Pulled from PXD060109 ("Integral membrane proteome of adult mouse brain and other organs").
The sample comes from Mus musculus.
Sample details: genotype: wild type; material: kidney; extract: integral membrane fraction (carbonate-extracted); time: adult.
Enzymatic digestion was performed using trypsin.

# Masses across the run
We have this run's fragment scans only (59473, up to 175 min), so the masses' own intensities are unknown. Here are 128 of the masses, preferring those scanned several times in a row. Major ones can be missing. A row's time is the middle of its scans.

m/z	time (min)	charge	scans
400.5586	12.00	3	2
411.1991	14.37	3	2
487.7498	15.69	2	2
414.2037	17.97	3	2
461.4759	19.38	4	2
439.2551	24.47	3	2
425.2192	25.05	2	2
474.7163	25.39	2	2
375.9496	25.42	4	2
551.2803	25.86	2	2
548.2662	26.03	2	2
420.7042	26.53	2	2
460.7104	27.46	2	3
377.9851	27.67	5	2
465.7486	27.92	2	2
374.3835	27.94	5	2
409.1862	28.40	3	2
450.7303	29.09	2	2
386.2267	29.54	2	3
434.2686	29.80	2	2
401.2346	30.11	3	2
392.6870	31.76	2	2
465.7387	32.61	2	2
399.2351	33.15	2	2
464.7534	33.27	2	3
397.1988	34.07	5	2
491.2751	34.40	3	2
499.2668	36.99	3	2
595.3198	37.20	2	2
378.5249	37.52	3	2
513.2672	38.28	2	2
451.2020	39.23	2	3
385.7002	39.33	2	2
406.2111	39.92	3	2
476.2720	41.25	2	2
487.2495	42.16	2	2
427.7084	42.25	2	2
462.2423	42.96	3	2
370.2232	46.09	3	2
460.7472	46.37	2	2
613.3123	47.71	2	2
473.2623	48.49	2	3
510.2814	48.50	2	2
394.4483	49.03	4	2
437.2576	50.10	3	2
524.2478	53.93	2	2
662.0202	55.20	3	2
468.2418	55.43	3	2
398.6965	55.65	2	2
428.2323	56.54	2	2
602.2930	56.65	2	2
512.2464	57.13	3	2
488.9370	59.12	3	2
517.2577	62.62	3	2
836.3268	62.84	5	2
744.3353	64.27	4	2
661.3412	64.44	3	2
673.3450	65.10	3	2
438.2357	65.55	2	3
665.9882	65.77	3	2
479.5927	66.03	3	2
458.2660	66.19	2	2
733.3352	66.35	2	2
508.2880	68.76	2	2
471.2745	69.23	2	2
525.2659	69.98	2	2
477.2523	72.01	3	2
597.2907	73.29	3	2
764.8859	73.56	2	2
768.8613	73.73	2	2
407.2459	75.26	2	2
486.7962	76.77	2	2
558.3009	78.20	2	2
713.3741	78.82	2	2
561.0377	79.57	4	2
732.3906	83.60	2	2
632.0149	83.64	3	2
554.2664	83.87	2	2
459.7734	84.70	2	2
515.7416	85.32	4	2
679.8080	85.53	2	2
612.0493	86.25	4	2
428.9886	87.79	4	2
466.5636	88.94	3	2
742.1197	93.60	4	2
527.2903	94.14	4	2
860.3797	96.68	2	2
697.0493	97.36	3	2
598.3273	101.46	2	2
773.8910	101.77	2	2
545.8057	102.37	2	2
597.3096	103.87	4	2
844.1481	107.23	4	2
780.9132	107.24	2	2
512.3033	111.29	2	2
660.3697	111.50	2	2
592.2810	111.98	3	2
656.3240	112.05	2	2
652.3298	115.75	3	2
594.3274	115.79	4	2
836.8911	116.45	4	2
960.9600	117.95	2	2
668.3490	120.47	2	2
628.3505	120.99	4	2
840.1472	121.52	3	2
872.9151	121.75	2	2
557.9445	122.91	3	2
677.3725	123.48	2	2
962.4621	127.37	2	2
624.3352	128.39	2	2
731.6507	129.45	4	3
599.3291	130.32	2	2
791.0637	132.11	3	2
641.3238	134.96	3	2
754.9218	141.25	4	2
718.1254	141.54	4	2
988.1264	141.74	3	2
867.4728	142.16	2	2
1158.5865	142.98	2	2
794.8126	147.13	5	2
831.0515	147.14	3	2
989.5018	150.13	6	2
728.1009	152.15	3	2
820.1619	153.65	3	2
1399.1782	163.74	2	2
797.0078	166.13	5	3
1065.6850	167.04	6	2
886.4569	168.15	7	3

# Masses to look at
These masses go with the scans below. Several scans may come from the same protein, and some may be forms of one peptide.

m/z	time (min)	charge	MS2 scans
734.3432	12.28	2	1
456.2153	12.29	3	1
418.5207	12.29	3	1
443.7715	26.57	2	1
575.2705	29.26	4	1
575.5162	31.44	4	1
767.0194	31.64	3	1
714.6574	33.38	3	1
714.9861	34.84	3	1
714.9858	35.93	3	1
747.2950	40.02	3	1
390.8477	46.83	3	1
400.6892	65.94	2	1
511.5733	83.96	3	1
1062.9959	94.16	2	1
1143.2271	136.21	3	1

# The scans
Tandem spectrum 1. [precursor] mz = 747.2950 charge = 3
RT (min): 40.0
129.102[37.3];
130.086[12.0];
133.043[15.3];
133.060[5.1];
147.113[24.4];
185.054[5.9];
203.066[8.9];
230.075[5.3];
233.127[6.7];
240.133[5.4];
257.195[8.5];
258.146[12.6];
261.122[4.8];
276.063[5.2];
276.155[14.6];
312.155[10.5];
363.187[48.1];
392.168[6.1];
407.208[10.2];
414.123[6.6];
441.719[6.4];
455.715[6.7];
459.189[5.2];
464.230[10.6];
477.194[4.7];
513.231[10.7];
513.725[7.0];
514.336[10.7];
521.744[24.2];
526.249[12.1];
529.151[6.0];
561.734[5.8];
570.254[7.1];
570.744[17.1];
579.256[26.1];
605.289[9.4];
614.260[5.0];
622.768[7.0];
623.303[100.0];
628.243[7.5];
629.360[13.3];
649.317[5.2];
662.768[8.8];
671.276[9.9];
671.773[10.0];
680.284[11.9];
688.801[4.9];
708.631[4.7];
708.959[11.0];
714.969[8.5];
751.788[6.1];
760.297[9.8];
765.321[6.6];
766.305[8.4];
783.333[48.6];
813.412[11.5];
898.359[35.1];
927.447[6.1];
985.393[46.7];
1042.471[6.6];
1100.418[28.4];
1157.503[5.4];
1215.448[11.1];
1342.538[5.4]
Peptide: no peptide assigned

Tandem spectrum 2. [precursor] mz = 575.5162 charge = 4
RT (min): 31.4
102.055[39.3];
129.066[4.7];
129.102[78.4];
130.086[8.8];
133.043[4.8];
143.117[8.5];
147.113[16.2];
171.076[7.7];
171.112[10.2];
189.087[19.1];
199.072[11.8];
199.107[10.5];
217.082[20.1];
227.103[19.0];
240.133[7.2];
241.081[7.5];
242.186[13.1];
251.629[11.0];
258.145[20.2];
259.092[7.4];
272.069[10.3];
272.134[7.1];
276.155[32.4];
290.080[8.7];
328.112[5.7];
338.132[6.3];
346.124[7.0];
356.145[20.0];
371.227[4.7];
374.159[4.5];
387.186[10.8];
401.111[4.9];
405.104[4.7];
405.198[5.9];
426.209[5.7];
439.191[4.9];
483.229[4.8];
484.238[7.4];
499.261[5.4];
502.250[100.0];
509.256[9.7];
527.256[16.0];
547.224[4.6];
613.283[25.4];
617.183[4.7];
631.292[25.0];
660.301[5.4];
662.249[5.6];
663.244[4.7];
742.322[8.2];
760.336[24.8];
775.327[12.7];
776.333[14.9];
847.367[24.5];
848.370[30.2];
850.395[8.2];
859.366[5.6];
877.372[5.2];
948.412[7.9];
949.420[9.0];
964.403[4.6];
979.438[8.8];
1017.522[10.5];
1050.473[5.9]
Peptide: RDPGTPEN(+0.98)GNDQPQSDKESVK
Est. probability: 0.65
Also possible: RDPGTPENGNDQ(+0.98)PQSDKESVK [0.10]; RDPGTPENGN(+0.98)DQPQSDKESVK [0.10]
Protein: Endomucin (Emcn, Q9R0H2)
Annotation under the best match:
102.055[39.3] imm. E;
129.066[4.7] ?;
129.102[78.4] y1-H2O;
130.086[8.8] y1-NH3;
133.043[4.8] ?;
143.117[8.5] ?;
147.113[16.2] y1;
171.076[7.7] ?;
171.112[10.2] ?;
189.087[19.1] ?;
199.072[11.8] ?;
199.107[10.5] ?;
217.082[20.1] ?;
227.103[19.0] ?;
240.133[7.2] ?;
241.081[7.5] ?;
242.186[13.1] ?;
251.629[11.0] ?;
258.145[20.2] ?;
259.092[7.4] ?;
272.069[10.3] ?;
272.134[7.1] b2;
276.155[32.4] ?;
290.080[8.7] ?;
328.112[5.7] ?;
338.132[6.3] ?;
346.124[7.0] ?;
356.145[20.0] ?;
371.227[4.7] ?;
374.159[4.5] ?;
387.186[10.8] ?;
401.111[4.9] ?;
405.104[4.7] ?;
405.198[5.9] ?;
426.209[5.7] b4;
439.191[4.9] ?;
483.229[4.8] ?;
484.238[7.4] ?;
499.261[5.4] a5;
502.250[100.0] ?;
509.256[9.7] y9 2+;
527.256[16.0] b5;
547.224[4.6] ?;
613.283[25.4] ?;
617.183[4.7] ?;
631.292[25.0] ?;
660.301[5.4] ?;
662.249[5.6] ?;
663.244[4.7] ?;
742.322[8.2] ?;
760.336[24.8] ?;
775.327[12.7] ?;
776.333[14.9] ?;
847.367[24.5] ?;
848.370[30.2] ?;
850.395[8.2] ?;
859.366[5.6] ?;
877.372[5.2] ?;
948.412[7.9] ?;
949.420[9.0] ?;
964.403[4.6] ?;
979.438[8.8] ?;
1017.522[10.5] y9;
1050.473[5.9] ?

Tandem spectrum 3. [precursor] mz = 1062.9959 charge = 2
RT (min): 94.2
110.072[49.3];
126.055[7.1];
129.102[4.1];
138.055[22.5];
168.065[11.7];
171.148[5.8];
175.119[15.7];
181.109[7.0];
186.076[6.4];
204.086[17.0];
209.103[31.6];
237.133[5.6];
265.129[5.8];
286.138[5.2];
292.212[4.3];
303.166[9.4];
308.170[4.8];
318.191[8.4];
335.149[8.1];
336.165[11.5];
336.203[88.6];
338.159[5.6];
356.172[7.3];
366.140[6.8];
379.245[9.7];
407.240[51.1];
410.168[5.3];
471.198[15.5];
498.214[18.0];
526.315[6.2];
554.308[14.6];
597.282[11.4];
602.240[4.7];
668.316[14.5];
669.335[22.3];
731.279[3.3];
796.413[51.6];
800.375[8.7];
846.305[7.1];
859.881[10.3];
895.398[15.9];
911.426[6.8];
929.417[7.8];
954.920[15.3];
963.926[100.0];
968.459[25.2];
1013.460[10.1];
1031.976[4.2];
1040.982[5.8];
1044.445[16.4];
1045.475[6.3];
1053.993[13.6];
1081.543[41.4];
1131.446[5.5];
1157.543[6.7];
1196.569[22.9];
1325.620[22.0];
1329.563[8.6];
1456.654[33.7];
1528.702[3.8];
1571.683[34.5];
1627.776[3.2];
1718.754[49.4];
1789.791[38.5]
Peptide: VVHAFDMEDLGDKAVYC(+57.02)R
Est. probability: 0.99
Protein: CDGSH iron-sulfur domain-containing protein 1 (Cisd1, Q91WS0)
Annotation:
110.072[49.3] imm. H;
126.055[7.1] ?;
129.102[4.1] ?;
138.055[22.5] ?;
168.065[11.7] ?;
171.148[5.8] a2;
175.119[15.7] y1;
181.109[7.0] internal HA-CO;
186.076[6.4] ?;
204.086[17.0] ?;
209.103[31.6] internal HA;
237.133[5.6] internal VH;
265.129[5.8] ?;
286.138[5.2] internal DLG;
292.212[4.3] ?;
303.166[9.4] ?;
308.170[4.8] internal VHA;
318.191[8.4] b3-H2O;
335.149[8.1] y2;
336.165[11.5] ?;
336.203[88.6] b3;
338.159[5.6] ?;
356.172[7.3] internal HAF;
366.140[6.8] ?;
379.245[9.7] a4;
407.240[51.1] b4;
410.168[5.3] ?;
471.198[15.5] internal HAFD;
498.214[18.0] y3;
526.315[6.2] a5;
554.308[14.6] b5;
597.282[11.4] y4;
602.240[4.7] ?;
668.316[14.5] y5;
669.335[22.3] b6;
731.279[3.3] ?;
796.413[51.6] y6;
800.375[8.7] b7;
846.305[7.1] ?;
859.881[10.3] y14 2+;
895.398[15.9] y15 2+;
911.426[6.8] ?;
929.417[7.8] b8;
954.920[15.3] y16-H2O 2+;
963.926[100.0] y16 2+;
968.459[25.2] y8;
1013.460[10.1] y17 2+;
1031.976[4.2] ?;
1040.982[5.8] ?;
1044.445[16.4] b9;
1045.475[6.3] ?;
1053.993[13.6] precursor-H2O 2+;
1081.543[41.4] y9;
1131.446[5.5] ?;
1157.543[6.7] ?;
1196.569[22.9] y10;
1325.620[22.0] y11;
1329.563[8.6] ?;
1456.654[33.7] y12;
1528.702[3.8] b14;
1571.683[34.5] y13;
1627.776[3.2] b15;
1718.754[49.4] y14;
1789.791[38.5] y15

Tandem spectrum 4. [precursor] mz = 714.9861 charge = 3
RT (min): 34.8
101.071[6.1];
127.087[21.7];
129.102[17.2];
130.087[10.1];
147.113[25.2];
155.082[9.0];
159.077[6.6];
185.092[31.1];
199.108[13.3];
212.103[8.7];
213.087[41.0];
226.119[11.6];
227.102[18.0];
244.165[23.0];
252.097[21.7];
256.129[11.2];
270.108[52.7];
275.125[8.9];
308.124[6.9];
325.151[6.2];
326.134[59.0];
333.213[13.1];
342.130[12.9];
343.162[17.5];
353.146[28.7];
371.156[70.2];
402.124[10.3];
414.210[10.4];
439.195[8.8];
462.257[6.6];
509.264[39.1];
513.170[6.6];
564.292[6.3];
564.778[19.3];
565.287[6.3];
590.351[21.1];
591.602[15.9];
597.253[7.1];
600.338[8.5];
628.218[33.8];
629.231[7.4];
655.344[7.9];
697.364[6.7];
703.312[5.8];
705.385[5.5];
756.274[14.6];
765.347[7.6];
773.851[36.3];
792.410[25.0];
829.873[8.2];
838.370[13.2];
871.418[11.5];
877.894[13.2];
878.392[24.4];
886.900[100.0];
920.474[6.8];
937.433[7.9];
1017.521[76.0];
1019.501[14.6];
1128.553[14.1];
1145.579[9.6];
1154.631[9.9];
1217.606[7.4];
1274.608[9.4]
Peptide: DPGTPEN(+0.98)GNDQPQSDKESVK
Est. probability: 0.85
Also possible: DPGTPENGN(+0.98)DQPQSDKESVK [0.10]
Protein: Endomucin (Emcn, Q9R0H2)
Annotation under the best match:
101.071[6.1] imm. Q;
127.087[21.7] internal PG-CO;
129.102[17.2] y1-H2O;
130.087[10.1] y1-NH3;
147.113[25.2] y1;
155.082[9.0] internal PG;
159.077[6.6] internal GT;
185.092[31.1] a2;
199.108[13.3] internal TP;
212.103[8.7] ?;
213.087[41.0] b2;
226.119[11.6] internal QP;
227.102[18.0] internal PE;
244.165[23.0] ?;
252.097[21.7] b3-H2O;
256.129[11.2] internal PGT;
270.108[52.7] b3;
275.125[8.9] ?;
308.124[6.9] ?;
325.151[6.2] ?;
326.134[59.0] ?;
333.213[13.1] y3;
342.130[12.9] internal PEN(+0.98);
343.162[17.5] a4;
353.146[28.7] b4-H2O;
371.156[70.2] b4;
402.124[10.3] internal N(+0.98)GND;
414.210[10.4] ?;
439.195[8.8] ?;
462.257[6.6] y4;
509.264[39.1] y9 2+;
513.170[6.6] ?;
564.292[6.3] y10-H2O 2+;
564.778[19.3] y10-NH3 2+;
565.287[6.3] ?;
590.351[21.1] y5;
591.602[15.9] ?;
597.253[7.1] b6;
600.338[8.5] ?;
628.218[33.8] internal PEN(+0.98)GND;
629.231[7.4] ?;
655.344[7.9] ?;
697.364[6.7] ?;
703.312[5.8] ?;
705.385[5.5] y6;
756.274[14.6] ?;
765.347[7.6] ?;
773.851[36.3] y14 2+;
792.410[25.0] y7;
829.873[8.2] ?;
838.370[13.2] y15 2+;
871.418[11.5] ?;
877.894[13.2] y16-H2O 2+;
878.392[24.4] y16-NH3 2+;
886.900[100.0] y16 2+;
920.474[6.8] y8;
937.433[7.9] ?;
1017.521[76.0] y9;
1019.501[14.6] ?;
1128.553[14.1] y10-NH3;
1145.579[9.6] y10;
1154.631[9.9] ?;
1217.606[7.4] ?;
1274.608[9.4] ?

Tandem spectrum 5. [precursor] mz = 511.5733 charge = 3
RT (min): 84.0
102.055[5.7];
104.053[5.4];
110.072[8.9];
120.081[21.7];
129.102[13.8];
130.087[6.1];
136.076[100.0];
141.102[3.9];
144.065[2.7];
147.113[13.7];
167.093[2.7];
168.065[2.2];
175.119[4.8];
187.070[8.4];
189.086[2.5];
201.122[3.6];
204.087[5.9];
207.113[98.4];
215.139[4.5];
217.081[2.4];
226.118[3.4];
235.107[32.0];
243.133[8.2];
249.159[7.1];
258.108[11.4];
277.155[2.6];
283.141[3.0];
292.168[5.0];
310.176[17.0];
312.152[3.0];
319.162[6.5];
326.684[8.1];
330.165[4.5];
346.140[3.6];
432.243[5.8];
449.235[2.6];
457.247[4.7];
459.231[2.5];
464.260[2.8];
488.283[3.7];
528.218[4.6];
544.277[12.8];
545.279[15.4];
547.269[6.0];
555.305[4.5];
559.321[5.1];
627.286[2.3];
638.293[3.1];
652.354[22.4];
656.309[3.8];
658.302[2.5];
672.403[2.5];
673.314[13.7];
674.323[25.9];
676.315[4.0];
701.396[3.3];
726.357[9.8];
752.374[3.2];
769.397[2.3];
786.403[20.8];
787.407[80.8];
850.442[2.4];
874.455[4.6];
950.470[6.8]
Peptide: VVH(+57.02)AFDMEDLGDK
Est. probability: 0.25
Also possible: (+57.02)-VVHAFDMEDLGDK [0.15]
Protein: CDGSH iron-sulfur domain-containing protein 1 (Cisd1, Q91WS0), if the peptide is right
Annotation under the best match:
102.055[5.7] imm. E;
104.053[5.4] imm. M;
110.072[8.9] imm. H;
120.081[21.7] imm. F;
129.102[13.8] y1-H2O;
130.087[6.1] y1-NH3;
136.076[100.0] ?;
141.102[3.9] ?;
144.065[2.7] ?;
147.113[13.7] y1;
167.093[2.7] ?;
168.065[2.2] ?;
175.119[4.8] ?;
187.070[8.4] ?;
189.086[2.5] ?;
201.122[3.6] ?;
204.087[5.9] ?;
207.113[98.4] ?;
215.139[4.5] ?;
217.081[2.4] ?;
226.118[3.4] ?;
235.107[32.0] ?;
243.133[8.2] ?;
249.159[7.1] ?;
258.108[11.4] ?;
277.155[2.6] ?;
283.141[3.0] ?;
292.168[5.0] ?;
310.176[17.0] ?;
312.152[3.0] ?;
319.162[6.5] y3;
326.684[8.1] ?;
330.165[4.5] ?;
346.140[3.6] ?;
432.243[5.8] y4;
449.235[2.6] ?;
457.247[4.7] ?;
459.231[2.5] ?;
464.260[2.8] b4;
488.283[3.7] ?;
528.218[4.6] ?;
544.277[12.8] ?;
545.279[15.4] ?;
547.269[6.0] y5;
555.305[4.5] ?;
559.321[5.1] ?;
627.286[2.3] b11-H2O 2+;
638.293[3.1] ?;
652.354[22.4] ?;
656.309[3.8] ?;
658.302[2.5] y6-H2O;
672.403[2.5] ?;
673.314[13.7] ?;
674.323[25.9] ?;
676.315[4.0] y6;
701.396[3.3] ?;
726.357[9.8] b6;
752.374[3.2] ?;
769.397[2.3] ?;
786.403[20.8] ?;
787.407[80.8] ?;
850.442[2.4] ?;
874.455[4.6] ?;
950.470[6.8] ?

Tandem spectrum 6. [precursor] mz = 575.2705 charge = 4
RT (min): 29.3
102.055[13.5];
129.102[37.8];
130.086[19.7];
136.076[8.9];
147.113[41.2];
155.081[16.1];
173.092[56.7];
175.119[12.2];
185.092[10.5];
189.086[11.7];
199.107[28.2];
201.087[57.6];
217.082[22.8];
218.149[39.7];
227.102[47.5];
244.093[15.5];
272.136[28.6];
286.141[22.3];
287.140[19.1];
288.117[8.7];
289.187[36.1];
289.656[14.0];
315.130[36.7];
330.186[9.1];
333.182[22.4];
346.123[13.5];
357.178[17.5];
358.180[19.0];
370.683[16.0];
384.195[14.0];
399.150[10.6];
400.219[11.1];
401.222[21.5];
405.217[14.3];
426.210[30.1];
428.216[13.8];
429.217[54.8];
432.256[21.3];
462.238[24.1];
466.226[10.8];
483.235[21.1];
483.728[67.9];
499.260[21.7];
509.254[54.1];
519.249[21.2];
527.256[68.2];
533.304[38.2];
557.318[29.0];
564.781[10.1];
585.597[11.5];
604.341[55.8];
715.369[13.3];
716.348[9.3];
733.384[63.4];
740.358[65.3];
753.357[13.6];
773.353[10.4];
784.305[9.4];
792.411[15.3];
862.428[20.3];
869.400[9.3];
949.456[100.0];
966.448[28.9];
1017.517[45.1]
Compared with scan 4, the neutral mass is about 155.12 Da heavier. The peaks in common include scan 4's y1, y7 and y9.
Peptide: RDPGTPENGNDQPQSDKESVK
Est. probability: 0.90
Protein: Endomucin (Emcn, Q9R0H2)
Annotation:
102.055[13.5] imm. E;
129.102[37.8] y1-H2O;
130.086[19.7] y1-NH3;
136.076[8.9] ?;
147.113[41.2] y1;
155.081[16.1] ?;
173.092[56.7] ?;
175.119[12.2] ?;
185.092[10.5] ?;
189.086[11.7] ?;
199.107[28.2] ?;
201.087[57.6] ?;
217.082[22.8] ?;
218.149[39.7] ?;
227.102[47.5] ?;
244.093[15.5] ?;
272.136[28.6] b2;
286.141[22.3] ?;
287.140[19.1] ?;
288.117[8.7] ?;
289.187[36.1] ?;
289.656[14.0] ?;
315.130[36.7] ?;
330.186[9.1] ?;
333.182[22.4] ?;
346.123[13.5] ?;
357.178[17.5] ?;
358.180[19.0] ?;
370.683[16.0] ?;
384.195[14.0] ?;
399.150[10.6] ?;
400.219[11.1] ?;
401.222[21.5] ?;
405.217[14.3] ?;
426.210[30.1] b4;
428.216[13.8] ?;
429.217[54.8] ?;
432.256[21.3] ?;
462.238[24.1] ?;
466.226[10.8] ?;
483.235[21.1] ?;
483.728[67.9] ?;
499.260[21.7] a5;
509.254[54.1] b5-H2O;
519.249[21.2] ?;
527.256[68.2] b5;
533.304[38.2] ?;
557.318[29.0] ?;
564.781[10.1] y10-NH3 2+;
585.597[11.5] ?;
604.341[55.8] ?;
715.369[13.3] ?;
716.348[9.3] y13 2+;
733.384[63.4] ?;
740.358[65.3] ?;
753.357[13.6] b7;
773.353[10.4] y14 2+;
784.305[9.4] ?;
792.411[15.3] y7;
862.428[20.3] ?;
869.400[9.3] ?;
949.456[100.0] ?;
966.448[28.9] ?;
1017.517[45.1] y9

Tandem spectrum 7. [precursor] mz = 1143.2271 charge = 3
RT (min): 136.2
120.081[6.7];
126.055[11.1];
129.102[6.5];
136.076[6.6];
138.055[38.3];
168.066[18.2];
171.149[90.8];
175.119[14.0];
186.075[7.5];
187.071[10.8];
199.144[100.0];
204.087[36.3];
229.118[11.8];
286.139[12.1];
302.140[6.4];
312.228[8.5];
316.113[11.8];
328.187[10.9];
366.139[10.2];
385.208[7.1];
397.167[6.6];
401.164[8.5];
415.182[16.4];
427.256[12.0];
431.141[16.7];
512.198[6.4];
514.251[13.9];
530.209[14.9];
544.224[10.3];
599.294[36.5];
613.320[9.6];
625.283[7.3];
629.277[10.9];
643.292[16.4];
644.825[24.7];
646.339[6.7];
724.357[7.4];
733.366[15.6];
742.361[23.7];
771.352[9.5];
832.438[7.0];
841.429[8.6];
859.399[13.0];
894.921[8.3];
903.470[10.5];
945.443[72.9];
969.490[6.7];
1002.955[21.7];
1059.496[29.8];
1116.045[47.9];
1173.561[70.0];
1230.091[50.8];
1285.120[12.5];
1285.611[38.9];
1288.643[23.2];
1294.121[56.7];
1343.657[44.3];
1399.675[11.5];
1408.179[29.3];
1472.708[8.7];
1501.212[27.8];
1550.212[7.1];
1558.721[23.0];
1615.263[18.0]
Peptide: VVLDGEEVQIDILDTAGQEDYAAIRDNYFR
Est. probability: 0.99
Protein: Ras-related protein Ral-A (Rala, P63321) (or a close relative)
Annotation:
120.081[6.7] imm. F;
126.055[11.1] ?;
129.102[6.5] ?;
136.076[6.6] imm. Y;
138.055[38.3] ?;
168.066[18.2] ?;
171.149[90.8] a2;
175.119[14.0] y1;
186.075[7.5] ?;
187.071[10.8] internal GE;
199.144[100.0] b2;
204.087[36.3] ?;
229.118[11.8] internal LD;
286.139[12.1] internal LDG;
302.140[6.4] ?;
312.228[8.5] b3;
316.113[11.8] internal GEE;
328.187[10.9] internal VLD;
366.139[10.2] ?;
385.208[7.1] internal VLDG;
397.167[6.6] ?;
401.164[8.5] ?;
415.182[16.4] internal LDGE;
427.256[12.0] b4;
431.141[16.7] internal DGEE;
512.198[6.4] ?;
514.251[13.9] ?;
530.209[14.9] ?;
544.224[10.3] ?;
599.294[36.5] y4;
613.320[9.6] b6;
625.283[7.3] ?;
629.277[10.9] ?;
643.292[16.4] ?;
644.825[24.7] y10 2+;
646.339[6.7] ?;
724.357[7.4] b7-H2O;
733.366[15.6] ?;
742.361[23.7] b7;
771.352[9.5] ?;
832.438[7.0] ?;
841.429[8.6] b8;
859.399[13.0] y14 2+;
894.921[8.3] y15 2+;
903.470[10.5] ?;
945.443[72.9] y16 2+;
969.490[6.7] b9;
1002.955[21.7] y17 2+;
1059.496[29.8] y18 2+;
1116.045[47.9] y19 2+;
1173.561[70.0] y20 2+;
1230.091[50.8] y21 2+;
1285.120[12.5] y22-H2O 2+;
1285.611[38.9] y22-NH3 2+;
1288.643[23.2] y10;
1294.121[56.7] y22 2+;
1343.657[44.3] y23 2+;
1399.675[11.5] y24-NH3 2+;
1408.179[29.3] y24 2+;
1472.708[8.7] y25 2+;
1501.212[27.8] y26 2+;
1550.212[7.1] y27-NH3 2+;
1558.721[23.0] y27 2+;
1615.263[18.0] y28 2+

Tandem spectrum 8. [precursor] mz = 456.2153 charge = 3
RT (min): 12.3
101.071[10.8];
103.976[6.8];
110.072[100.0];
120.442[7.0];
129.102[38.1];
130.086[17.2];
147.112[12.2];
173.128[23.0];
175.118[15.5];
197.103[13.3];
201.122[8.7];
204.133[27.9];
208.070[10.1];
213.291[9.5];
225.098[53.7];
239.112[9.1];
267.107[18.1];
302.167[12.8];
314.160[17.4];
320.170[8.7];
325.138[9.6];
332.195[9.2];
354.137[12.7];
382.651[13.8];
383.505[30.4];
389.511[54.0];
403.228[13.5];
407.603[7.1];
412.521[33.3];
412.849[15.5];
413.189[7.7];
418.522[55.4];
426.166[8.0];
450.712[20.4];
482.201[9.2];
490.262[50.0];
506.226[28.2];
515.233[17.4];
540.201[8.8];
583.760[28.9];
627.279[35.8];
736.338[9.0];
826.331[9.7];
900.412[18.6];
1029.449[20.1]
Peptide: ISHESGEHSAQGK
Est. probability: 0.99
Protein: Endomucin (Emcn, Q9R0H2)
Annotation:
101.071[10.8] imm. Q;
103.976[6.8] ?;
110.072[100.0] imm. H;
120.442[7.0] ?;
129.102[38.1] y1-H2O;
130.086[17.2] y1-NH3;
147.112[12.2] y1;
173.128[23.0] a2;
175.118[15.5] ?;
197.103[13.3] internal SH-CO;
201.122[8.7] b2;
204.133[27.9] y2;
208.070[10.1] ?;
213.291[9.5] ?;
225.098[53.7] internal SH;
239.112[9.1] internal HE-CO;
267.107[18.1] internal HE;
302.167[12.8] ?;
314.160[17.4] y6 2+;
320.170[8.7] b3-H2O;
325.138[9.6] ?;
332.195[9.2] y3;
354.137[12.7] internal SHE;
382.651[13.8] ?;
383.505[30.4] ?;
389.511[54.0] y11 3+;
403.228[13.5] y4;
407.603[7.1] ?;
412.521[33.3] ?;
412.849[15.5] ?;
413.189[7.7] ?;
418.522[55.4] y12 3+;
426.166[8.0] ?;
450.712[20.4] y9 2+;
482.201[9.2] ?;
490.262[50.0] y5;
506.226[28.2] y10-H2O 2+;
515.233[17.4] y10 2+;
540.201[8.8] ?;
583.760[28.9] y11 2+;
627.279[35.8] y12 2+;
736.338[9.0] ?;
826.331[9.7] ?;
900.412[18.6] y9;
1029.449[20.1] y10

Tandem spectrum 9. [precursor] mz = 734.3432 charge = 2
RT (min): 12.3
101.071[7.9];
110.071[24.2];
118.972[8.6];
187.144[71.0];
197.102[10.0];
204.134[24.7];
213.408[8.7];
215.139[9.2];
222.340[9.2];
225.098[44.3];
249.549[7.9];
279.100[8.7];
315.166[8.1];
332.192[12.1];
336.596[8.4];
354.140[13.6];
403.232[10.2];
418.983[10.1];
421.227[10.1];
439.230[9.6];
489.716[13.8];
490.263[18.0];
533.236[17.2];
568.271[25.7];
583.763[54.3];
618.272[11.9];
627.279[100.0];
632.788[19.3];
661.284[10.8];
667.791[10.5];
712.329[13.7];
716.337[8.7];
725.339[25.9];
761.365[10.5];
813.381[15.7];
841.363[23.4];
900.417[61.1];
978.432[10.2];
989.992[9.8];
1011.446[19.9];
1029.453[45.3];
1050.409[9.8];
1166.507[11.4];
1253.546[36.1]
Against scan 8, this peptide measures about 101.05 Da heavier. Recurring here: that scan's y2, y3, y4, y5, y9, y10, y11 2+ and y12 2+.
Peptide: TISHESGEHSAQGK
Est. probability: 0.99
Protein: Endomucin (Emcn, Q9R0H2)
Annotation:
101.071[7.9] imm. Q;
110.071[24.2] imm. H;
118.972[8.6] ?;
187.144[71.0] a2;
197.102[10.0] internal SH-CO;
204.134[24.7] y2;
213.408[8.7] ?;
215.139[9.2] b2;
222.340[9.2] ?;
225.098[44.3] internal SH;
249.549[7.9] ?;
279.100[8.7] ?;
315.166[8.1] y3-NH3;
332.192[12.1] y3;
336.596[8.4] ?;
354.140[13.6] internal SHE;
403.232[10.2] y4;
418.983[10.1] ?;
421.227[10.1] b4-H2O;
439.230[9.6] b4;
489.716[13.8] b9 2+;
490.263[18.0] y5;
533.236[17.2] b10 2+;
568.271[25.7] b5;
583.763[54.3] y11 2+;
618.272[11.9] y12-H2O 2+;
627.279[100.0] y12 2+;
632.788[19.3] b12 2+;
661.284[10.8] b13 2+;
667.791[10.5] ?;
712.329[13.7] b7;
716.337[8.7] ?;
725.339[25.9] precursor-H2O 2+;
761.365[10.5] ?;
813.381[15.7] y8;
841.363[23.4] b8;
900.417[61.1] y9;
978.432[10.2] b9;
989.992[9.8] ?;
1011.446[19.9] y10-H2O;
1029.453[45.3] y10;
1050.409[9.8] ?;
1166.507[11.4] y11;
1253.546[36.1] y12

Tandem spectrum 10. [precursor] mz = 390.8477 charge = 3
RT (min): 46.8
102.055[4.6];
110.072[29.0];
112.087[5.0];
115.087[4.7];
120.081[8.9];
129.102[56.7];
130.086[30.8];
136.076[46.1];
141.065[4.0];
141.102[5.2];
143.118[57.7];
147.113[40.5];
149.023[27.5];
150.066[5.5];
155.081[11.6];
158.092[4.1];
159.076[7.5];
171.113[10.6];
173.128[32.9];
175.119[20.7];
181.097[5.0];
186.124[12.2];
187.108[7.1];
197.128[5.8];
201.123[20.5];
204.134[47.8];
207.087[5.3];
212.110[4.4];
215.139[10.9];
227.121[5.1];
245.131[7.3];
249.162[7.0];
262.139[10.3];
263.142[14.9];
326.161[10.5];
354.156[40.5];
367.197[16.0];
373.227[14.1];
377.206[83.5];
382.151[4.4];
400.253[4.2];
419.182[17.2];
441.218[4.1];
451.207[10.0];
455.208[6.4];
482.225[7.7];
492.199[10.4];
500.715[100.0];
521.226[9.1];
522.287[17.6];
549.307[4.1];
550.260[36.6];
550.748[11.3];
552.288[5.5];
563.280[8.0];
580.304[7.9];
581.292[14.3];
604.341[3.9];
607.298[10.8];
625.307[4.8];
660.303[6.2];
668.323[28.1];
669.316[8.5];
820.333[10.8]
Peptide: AVYC(+57.02)RC(+57.02)WR
Est. probability: 0.99
Protein: CDGSH iron-sulfur domain-containing protein 1 (Cisd1, Q91WS0)
Annotation:
102.055[4.6] ?;
110.072[29.0] ?;
112.087[5.0] imm. R-NH3;
115.087[4.7] ?;
120.081[8.9] ?;
129.102[56.7] ?;
130.086[30.8] ?;
136.076[46.1] imm. Y;
141.065[4.0] ?;
141.102[5.2] ?;
143.118[57.7] a2;
147.113[40.5] ?;
149.023[27.5] ?;
150.066[5.5] ?;
155.081[11.6] ?;
158.092[4.1] y1-NH3;
159.076[7.5] ?;
171.113[10.6] b2;
173.128[32.9] ?;
175.119[20.7] y1;
181.097[5.0] ?;
186.124[12.2] ?;
187.108[7.1] ?;
197.128[5.8] ?;
201.123[20.5] ?;
204.134[47.8] ?;
207.087[5.3] ?;
212.110[4.4] ?;
215.139[10.9] ?;
227.121[5.1] ?;
245.131[7.3] ?;
249.162[7.0] ?;
262.139[10.3] ?;
263.142[14.9] ?;
326.161[10.5] ?;
354.156[40.5] ?;
367.197[16.0] ?;
373.227[14.1] ?;
377.206[83.5] ?;
382.151[4.4] ?;
400.253[4.2] ?;
419.182[17.2] y5 2+;
441.218[4.1] ?;
451.207[10.0] ?;
455.208[6.4] ?;
482.225[7.7] ?;
492.199[10.4] y6-NH3 2+;
500.715[100.0] y6 2+;
521.226[9.1] y3;
522.287[17.6] ?;
549.307[4.1] ?;
550.260[36.6] ?;
550.748[11.3] ?;
552.288[5.5] ?;
563.280[8.0] ?;
580.304[7.9] ?;
581.292[14.3] ?;
604.341[3.9] ?;
607.298[10.8] ?;
625.307[4.8] ?;
660.303[6.2] y4-NH3;
668.323[28.1] ?;
669.316[8.5] ?;
820.333[10.8] y5-NH3

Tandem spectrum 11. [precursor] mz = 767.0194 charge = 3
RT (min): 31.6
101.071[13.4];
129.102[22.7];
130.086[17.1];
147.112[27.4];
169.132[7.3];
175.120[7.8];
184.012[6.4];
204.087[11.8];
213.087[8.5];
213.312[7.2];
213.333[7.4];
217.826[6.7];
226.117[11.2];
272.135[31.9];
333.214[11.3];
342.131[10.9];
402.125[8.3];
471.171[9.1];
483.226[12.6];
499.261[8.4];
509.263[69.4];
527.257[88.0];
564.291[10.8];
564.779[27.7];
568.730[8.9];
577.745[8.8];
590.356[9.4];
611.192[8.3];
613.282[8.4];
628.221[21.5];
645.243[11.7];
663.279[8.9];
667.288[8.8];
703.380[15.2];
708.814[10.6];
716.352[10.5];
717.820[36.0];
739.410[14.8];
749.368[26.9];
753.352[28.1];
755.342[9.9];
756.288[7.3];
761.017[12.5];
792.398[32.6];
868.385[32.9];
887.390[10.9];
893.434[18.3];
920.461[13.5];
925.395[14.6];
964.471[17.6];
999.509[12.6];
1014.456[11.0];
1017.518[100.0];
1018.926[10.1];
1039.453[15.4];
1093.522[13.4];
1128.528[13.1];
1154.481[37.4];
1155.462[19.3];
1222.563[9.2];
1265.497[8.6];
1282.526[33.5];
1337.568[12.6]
Relative to scan 6, the neutral mass is about 0.98 Da heavier. The peaks in common include that scan's b2, b5, b7, y1, y7, y9 and y13 2+.
Peptide: RDPGTPEN(+0.98)GNDQPQSDKESVK
Est. probability: 0.98
Protein: Endomucin (Emcn, Q9R0H2)
Annotation:
101.071[13.4] imm. Q;
129.102[22.7] y1-H2O;
130.086[17.1] y1-NH3;
147.112[27.4] y1;
169.132[7.3] ?;
175.120[7.8] ?;
184.012[6.4] ?;
204.087[11.8] ?;
213.087[8.5] internal DP;
213.312[7.2] ?;
213.333[7.4] ?;
217.826[6.7] ?;
226.117[11.2] internal QP;
272.135[31.9] b2;
333.214[11.3] y3;
342.131[10.9] internal PEN(+0.98);
402.125[8.3] internal N(+0.98)GND;
471.171[9.1] ?;
483.226[12.6] ?;
499.261[8.4] a5;
509.263[69.4] y9 2+;
527.257[88.0] b5;
564.291[10.8] y10-H2O 2+;
564.779[27.7] y10-NH3 2+;
568.730[8.9] b11-H2O 2+;
577.745[8.8] b11 2+;
590.356[9.4] y5;
611.192[8.3] ?;
613.282[8.4] ?;
628.221[21.5] internal PEN(+0.98)GND;
645.243[11.7] ?;
663.279[8.9] ?;
667.288[8.8] ?;
703.380[15.2] ?;
708.814[10.6] ?;
716.352[10.5] y13 2+;
717.820[36.0] ?;
739.410[14.8] ?;
749.368[26.9] ?;
753.352[28.1] b7;
755.342[9.9] ?;
756.288[7.3] ?;
761.017[12.5] precursor-H2O 3+;
792.398[32.6] y7;
868.385[32.9] b8;
887.390[10.9] ?;
893.434[18.3] ?;
920.461[13.5] y8;
925.395[14.6] b9;
964.471[17.6] ?;
999.509[12.6] y9-H2O;
1014.456[11.0] y19 2+;
1017.518[100.0] y9;
1018.926[10.1] b19-NH3 2+;
1039.453[15.4] b10;
1093.522[13.4] ?;
1128.528[13.1] ?;
1154.481[37.4] b11;
1155.462[19.3] ?;
1222.563[9.2] ?;
1265.497[8.6] b12-NH3;
1282.526[33.5] b12;
1337.568[12.6] ?

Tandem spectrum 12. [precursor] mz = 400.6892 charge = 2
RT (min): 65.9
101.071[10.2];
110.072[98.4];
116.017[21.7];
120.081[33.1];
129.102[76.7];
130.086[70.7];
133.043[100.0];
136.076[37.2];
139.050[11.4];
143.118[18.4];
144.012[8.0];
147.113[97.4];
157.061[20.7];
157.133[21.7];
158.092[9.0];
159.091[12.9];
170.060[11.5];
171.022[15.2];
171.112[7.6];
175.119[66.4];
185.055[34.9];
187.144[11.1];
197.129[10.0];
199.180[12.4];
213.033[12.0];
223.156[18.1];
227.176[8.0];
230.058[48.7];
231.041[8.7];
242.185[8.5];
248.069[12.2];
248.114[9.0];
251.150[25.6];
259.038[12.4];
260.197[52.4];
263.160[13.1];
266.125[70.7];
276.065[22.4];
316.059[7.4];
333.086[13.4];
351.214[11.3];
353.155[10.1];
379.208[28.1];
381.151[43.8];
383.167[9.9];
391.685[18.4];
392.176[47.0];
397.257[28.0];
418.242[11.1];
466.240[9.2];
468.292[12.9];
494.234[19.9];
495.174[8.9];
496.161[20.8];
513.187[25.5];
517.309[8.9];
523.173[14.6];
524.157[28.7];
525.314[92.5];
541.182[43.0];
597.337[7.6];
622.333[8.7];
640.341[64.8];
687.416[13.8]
Peptide: C(+57.02)DGAHIK
Est. probability: 0.99
Protein: CDGSH iron-sulfur domain-containing protein 1 (Cisd1, Q91WS0)
Annotation:
101.071[10.2] ?;
110.072[98.4] imm. H;
116.017[21.7] ?;
120.081[33.1] ?;
129.102[76.7] y1-H2O;
130.086[70.7] y1-NH3;
133.043[100.0] a1;
136.076[37.2] ?;
139.050[11.4] ?;
143.118[18.4] ?;
144.012[8.0] ?;
147.113[97.4] y1;
157.061[20.7] ?;
157.133[21.7] ?;
158.092[9.0] ?;
159.091[12.9] ?;
170.060[11.5] ?;
171.022[15.2] ?;
171.112[7.6] ?;
175.119[66.4] ?;
185.055[34.9] ?;
187.144[11.1] ?;
197.129[10.0] ?;
199.180[12.4] ?;
213.033[12.0] ?;
223.156[18.1] internal HI-CO;
227.176[8.0] ?;
230.058[48.7] ?;
231.041[8.7] ?;
242.185[8.5] y2-H2O;
248.069[12.2] a2;
248.114[9.0] ?;
251.150[25.6] internal HI;
259.038[12.4] ?;
260.197[52.4] y2;
263.160[13.1] y5 2+;
266.125[70.7] internal GAH;
276.065[22.4] b2;
316.059[7.4] ?;
333.086[13.4] b3;
351.214[11.3] ?;
353.155[10.1] ?;
379.208[28.1] internal GAHI;
381.151[43.8] internal DGAH;
383.167[9.9] ?;
391.685[18.4] precursor-H2O 2+;
392.176[47.0] precursor-NH3 2+;
397.257[28.0] y3;
418.242[11.1] ?;
466.240[9.2] ?;
468.292[12.9] y4;
494.234[19.9] ?;
495.174[8.9] ?;
496.161[20.8] ?;
513.187[25.5] a5;
517.309[8.9] ?;
523.173[14.6] b5-H2O;
524.157[28.7] ?;
525.314[92.5] y5;
541.182[43.0] b5;
597.337[7.6] ?;
622.333[8.7] y6-H2O;
640.341[64.8] y6;
687.416[13.8] ?

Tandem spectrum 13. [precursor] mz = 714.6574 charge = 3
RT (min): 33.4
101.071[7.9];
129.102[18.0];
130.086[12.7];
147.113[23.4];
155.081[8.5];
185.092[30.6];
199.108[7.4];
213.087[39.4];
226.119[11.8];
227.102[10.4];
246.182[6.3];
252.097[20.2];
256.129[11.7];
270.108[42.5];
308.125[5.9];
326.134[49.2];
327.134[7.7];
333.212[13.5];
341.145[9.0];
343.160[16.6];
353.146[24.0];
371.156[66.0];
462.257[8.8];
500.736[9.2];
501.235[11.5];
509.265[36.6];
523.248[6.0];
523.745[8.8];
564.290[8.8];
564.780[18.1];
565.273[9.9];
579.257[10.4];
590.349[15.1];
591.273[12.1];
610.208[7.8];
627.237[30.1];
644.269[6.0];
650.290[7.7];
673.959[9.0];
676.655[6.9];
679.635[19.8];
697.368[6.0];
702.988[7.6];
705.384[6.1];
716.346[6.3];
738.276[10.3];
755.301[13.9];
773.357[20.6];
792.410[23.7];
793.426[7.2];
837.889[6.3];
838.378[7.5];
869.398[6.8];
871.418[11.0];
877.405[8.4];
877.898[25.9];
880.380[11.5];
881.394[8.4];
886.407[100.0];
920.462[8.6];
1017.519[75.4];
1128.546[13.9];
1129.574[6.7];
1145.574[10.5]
Relative to scan 4, this peptide measures about 0.99 Da lighter. Shared peaks include scan 4's y4, y5, y6, y7, y8, y9, y9 2+ and y10. Moved by the same mass, divided by the ion's charge: scan 4's y14 2+ to 773.357, y15 2+ to 837.889, y16 2+ to 886.407.
Peptide: DPGTPENGNDQPQSDKESVK
Est. probability: 0.99
Protein: Endomucin (Emcn, Q9R0H2)
Annotation:
101.071[7.9] imm. Q;
129.102[18.0] y1-H2O;
130.086[12.7] y1-NH3;
147.113[23.4] y1;
155.081[8.5] internal PG;
185.092[30.6] a2;
199.108[7.4] internal TP;
213.087[39.4] b2;
226.119[11.8] internal QP;
227.102[10.4] internal PE;
246.182[6.3] y2;
252.097[20.2] b3-H2O;
256.129[11.7] internal PGT;
270.108[42.5] b3;
308.125[5.9] ?;
326.134[49.2] ?;
327.134[7.7] ?;
333.212[13.5] y3;
341.145[9.0] internal PEN;
343.160[16.6] a4;
353.146[24.0] b4-H2O;
371.156[66.0] b4;
462.257[8.8] y4;
500.736[9.2] ?;
501.235[11.5] ?;
509.265[36.6] y9 2+;
523.248[6.0] ?;
523.745[8.8] ?;
564.290[8.8] y10-H2O 2+;
564.780[18.1] y10-NH3 2+;
565.273[9.9] ?;
579.257[10.4] ?;
590.349[15.1] y5;
591.273[12.1] ?;
610.208[7.8] ?;
627.237[30.1] internal PENGND;
644.269[6.0] ?;
650.290[7.7] ?;
673.959[9.0] ?;
676.655[6.9] ?;
679.635[19.8] ?;
697.368[6.0] ?;
702.988[7.6] ?;
705.384[6.1] y6;
716.346[6.3] y13 2+;
738.276[10.3] ?;
755.301[13.9] ?;
773.357[20.6] y14 2+;
792.410[23.7] y7;
793.426[7.2] ?;
837.889[6.3] y15 2+;
838.378[7.5] ?;
869.398[6.8] ?;
871.418[11.0] ?;
877.405[8.4] y16-H2O 2+;
877.898[25.9] y16-NH3 2+;
880.380[11.5] ?;
881.394[8.4] ?;
886.407[100.0] y16 2+;
920.462[8.6] y8;
1017.519[75.4] y9;
1128.546[13.9] y10-NH3;
1129.574[6.7] ?;
1145.574[10.5] y10

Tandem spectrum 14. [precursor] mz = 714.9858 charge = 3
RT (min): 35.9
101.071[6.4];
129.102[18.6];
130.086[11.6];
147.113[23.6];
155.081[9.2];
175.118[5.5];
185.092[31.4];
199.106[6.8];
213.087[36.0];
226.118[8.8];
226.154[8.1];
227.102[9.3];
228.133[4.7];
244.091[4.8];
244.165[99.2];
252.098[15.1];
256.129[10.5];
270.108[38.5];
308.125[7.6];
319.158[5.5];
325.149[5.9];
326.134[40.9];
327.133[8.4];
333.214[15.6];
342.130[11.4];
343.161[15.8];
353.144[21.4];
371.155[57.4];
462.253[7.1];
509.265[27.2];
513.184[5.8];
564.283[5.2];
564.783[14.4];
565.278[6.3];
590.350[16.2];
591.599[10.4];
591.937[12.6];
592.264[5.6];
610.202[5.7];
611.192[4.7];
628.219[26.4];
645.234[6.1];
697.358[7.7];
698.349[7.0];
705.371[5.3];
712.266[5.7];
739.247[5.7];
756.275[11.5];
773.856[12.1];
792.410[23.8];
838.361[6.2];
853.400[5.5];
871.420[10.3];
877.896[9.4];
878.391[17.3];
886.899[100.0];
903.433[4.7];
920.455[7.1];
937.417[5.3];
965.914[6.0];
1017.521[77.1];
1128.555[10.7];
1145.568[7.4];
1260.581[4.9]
The same precursor as scan 4. The peaks in common include that scan's y7, y8, y9, y9 2+, y10, y14 2+, y15 2+ and y16 2+.
Peptide: DPGTPEN(+0.98)GNDQPQSDKESVK
Est. probability: 0.90
Also possible: DPGTPENGN(+0.98)DQPQSDKESVK [0.05]
Protein: Endomucin (Emcn, Q9R0H2)
Annotation under the best match:
101.071[6.4] imm. Q;
129.102[18.6] y1-H2O;
130.086[11.6] y1-NH3;
147.113[23.6] y1;
155.081[9.2] internal PG;
175.118[5.5] ?;
185.092[31.4] a2;
199.106[6.8] internal TP;
213.087[36.0] b2;
226.118[8.8] internal QP;
226.154[8.1] ?;
227.102[9.3] internal PE;
228.133[4.7] ?;
244.091[4.8] internal DQ;
244.165[99.2] ?;
252.098[15.1] b3-H2O;
256.129[10.5] internal PGT;
270.108[38.5] b3;
308.125[7.6] ?;
319.158[5.5] ?;
325.149[5.9] ?;
326.134[40.9] ?;
327.133[8.4] ?;
333.214[15.6] y3;
342.130[11.4] internal PEN(+0.98);
343.161[15.8] a4;
353.144[21.4] b4-H2O;
371.155[57.4] b4;
462.253[7.1] y4;
509.265[27.2] y9 2+;
513.184[5.8] ?;
564.283[5.2] y10-H2O 2+;
564.783[14.4] y10-NH3 2+;
565.278[6.3] ?;
590.350[16.2] y5;
591.599[10.4] ?;
591.937[12.6] ?;
592.264[5.6] ?;
610.202[5.7] ?;
611.192[4.7] ?;
628.219[26.4] internal PEN(+0.98)GND;
645.234[6.1] ?;
697.358[7.7] ?;
698.349[7.0] ?;
705.371[5.3] y6;
712.266[5.7] b7;
739.247[5.7] ?;
756.275[11.5] ?;
773.856[12.1] y14 2+;
792.410[23.8] y7;
838.361[6.2] y15 2+;
853.400[5.5] ?;
871.420[10.3] ?;
877.896[9.4] y16-H2O 2+;
878.391[17.3] y16-NH3 2+;
886.899[100.0] y16 2+;
903.433[4.7] y8-NH3;
920.455[7.1] y8;
937.417[5.3] y17 2+;
965.914[6.0] ?;
1017.521[77.1] y9;
1128.555[10.7] y10-NH3;
1145.568[7.4] y10;
1260.581[4.9] ?

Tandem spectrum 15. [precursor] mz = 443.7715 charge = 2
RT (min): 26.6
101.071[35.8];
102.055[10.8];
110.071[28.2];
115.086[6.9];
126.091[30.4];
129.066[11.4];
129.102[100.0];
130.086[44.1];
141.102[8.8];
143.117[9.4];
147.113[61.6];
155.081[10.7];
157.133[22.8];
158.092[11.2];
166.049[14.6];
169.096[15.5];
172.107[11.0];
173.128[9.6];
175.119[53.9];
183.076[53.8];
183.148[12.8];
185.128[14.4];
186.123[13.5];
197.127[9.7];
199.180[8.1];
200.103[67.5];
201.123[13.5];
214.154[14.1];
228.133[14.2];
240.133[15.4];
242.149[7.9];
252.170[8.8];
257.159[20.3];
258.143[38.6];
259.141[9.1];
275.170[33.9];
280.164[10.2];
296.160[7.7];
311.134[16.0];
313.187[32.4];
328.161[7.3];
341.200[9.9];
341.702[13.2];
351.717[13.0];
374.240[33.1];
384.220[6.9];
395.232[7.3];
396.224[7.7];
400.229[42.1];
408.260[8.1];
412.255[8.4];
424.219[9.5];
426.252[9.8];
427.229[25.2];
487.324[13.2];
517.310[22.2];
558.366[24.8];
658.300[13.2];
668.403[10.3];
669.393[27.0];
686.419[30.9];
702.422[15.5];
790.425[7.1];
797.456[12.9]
Peptide: not identified

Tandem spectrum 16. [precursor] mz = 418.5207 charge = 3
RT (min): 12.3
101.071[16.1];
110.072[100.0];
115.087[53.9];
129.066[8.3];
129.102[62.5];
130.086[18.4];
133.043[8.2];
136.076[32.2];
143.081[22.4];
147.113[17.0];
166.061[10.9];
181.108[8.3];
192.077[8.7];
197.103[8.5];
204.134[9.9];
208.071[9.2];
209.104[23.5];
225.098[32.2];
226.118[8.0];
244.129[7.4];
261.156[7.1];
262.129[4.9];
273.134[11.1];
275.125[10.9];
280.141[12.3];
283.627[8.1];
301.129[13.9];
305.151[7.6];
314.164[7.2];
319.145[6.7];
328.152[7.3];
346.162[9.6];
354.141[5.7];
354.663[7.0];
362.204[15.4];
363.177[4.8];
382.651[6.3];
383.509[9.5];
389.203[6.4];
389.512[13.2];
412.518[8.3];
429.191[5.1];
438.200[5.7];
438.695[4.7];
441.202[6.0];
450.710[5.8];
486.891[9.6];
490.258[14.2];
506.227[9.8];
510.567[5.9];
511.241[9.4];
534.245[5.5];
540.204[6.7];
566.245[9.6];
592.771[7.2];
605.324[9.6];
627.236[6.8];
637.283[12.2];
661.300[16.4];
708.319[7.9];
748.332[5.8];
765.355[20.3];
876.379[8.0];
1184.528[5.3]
Relative to scan 8, the neutral mass is about 113.08 Da lighter. Shared peaks include scan 8's y1, y2, y5, y6 2+, y9 2+ and y11 3+.
Peptide: SHESGEHSAQGK
Est. probability: 0.99
Protein: Endomucin (Emcn, Q9R0H2)
Annotation:
101.071[16.1] imm. Q;
110.072[100.0] imm. H;
115.087[53.9] ?;
129.066[8.3] ?;
129.102[62.5] y1-H2O;
130.086[18.4] y1-NH3;
133.043[8.2] ?;
136.076[32.2] ?;
143.081[22.4] ?;
147.113[17.0] y1;
166.061[10.9] ?;
181.108[8.3] ?;
192.077[8.7] ?;
197.103[8.5] a2;
204.134[9.9] y2;
208.071[9.2] ?;
209.104[23.5] ?;
225.098[32.2] b2;
226.118[8.0] ?;
244.129[7.4] ?;
261.156[7.1] ?;
262.129[4.9] ?;
273.134[11.1] ?;
275.125[10.9] ?;
280.141[12.3] ?;
283.627[8.1] ?;
301.129[13.9] ?;
305.151[7.6] ?;
314.164[7.2] y6 2+;
319.145[6.7] ?;
328.152[7.3] ?;
346.162[9.6] ?;
354.141[5.7] b3;
354.663[7.0] ?;
362.204[15.4] ?;
363.177[4.8] ?;
382.651[6.3] b7 2+;
383.509[9.5] ?;
389.203[6.4] ?;
389.512[13.2] y11 3+;
412.518[8.3] precursor-H2O 3+;
429.191[5.1] ?;
438.200[5.7] ?;
438.695[4.7] ?;
441.202[6.0] ?;
450.710[5.8] y9 2+;
486.891[9.6] ?;
490.258[14.2] y5;
506.227[9.8] y10-H2O 2+;
510.567[5.9] ?;
511.241[9.4] ?;
534.245[5.5] ?;
540.204[6.7] ?;
566.245[9.6] ?;
592.771[7.2] ?;
605.324[9.6] ?;
627.236[6.8] b6;
637.283[12.2] ?;
661.300[16.4] ?;
708.319[7.9] ?;
748.332[5.8] ?;
765.355[20.3] ?;
876.379[8.0] ?;
1184.528[5.3] ?

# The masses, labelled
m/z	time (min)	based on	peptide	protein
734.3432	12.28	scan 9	TISHESGEHSAQGK	Emcn
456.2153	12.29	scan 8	ISHESGEHSAQGK	Emcn
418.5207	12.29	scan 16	SHESGEHSAQGK	Emcn
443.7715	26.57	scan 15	unknown	-
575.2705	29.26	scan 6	RDPGTPENGNDQPQSDKESVK	Emcn
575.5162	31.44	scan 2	RDPGTPEN(+0.98)GNDQPQSDKESVK (site uncertain)	Emcn
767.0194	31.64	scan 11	RDPGTPEN(+0.98)GNDQPQSDKESVK	Emcn
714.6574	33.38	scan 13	DPGTPENGNDQPQSDKESVK	Emcn
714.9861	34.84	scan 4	DPGTPEN(+0.98)GNDQPQSDKESVK (site uncertain)	Emcn
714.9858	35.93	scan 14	DPGTPEN(+0.98)GNDQPQSDKESVK (site uncertain)	Emcn
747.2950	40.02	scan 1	unknown	-
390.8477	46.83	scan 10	AVYC(+57.02)RC(+57.02)WR	Cisd1
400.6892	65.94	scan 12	C(+57.02)DGAHIK	Cisd1
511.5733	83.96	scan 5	VVH(+57.02)AFDMEDLGDK (only a guess)	Cisd1, if the peptide is right
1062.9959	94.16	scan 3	VVHAFDMEDLGDKAVYC(+57.02)R	Cisd1
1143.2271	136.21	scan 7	VVLDGEEVQIDILDTAGQEDYAAIRDNYFR	Rala (or a close relative)

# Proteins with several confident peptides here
- Scans 2, 4, 6, 8, 9, 11, 13, 14 and 16: 5 peptides of Endomucin (Emcn, Q9R0H2). These scans cover residues 219-239 and 245-258 of its 261 residues.
- Scans 3, 10 and 12: 3 peptides of CDGSH iron-sulfur domain-containing protein 1 (Cisd1, Q91WS0). These scans cover residues 56-76 and 83-89 of its 108 residues. Scan 5 may belong here too.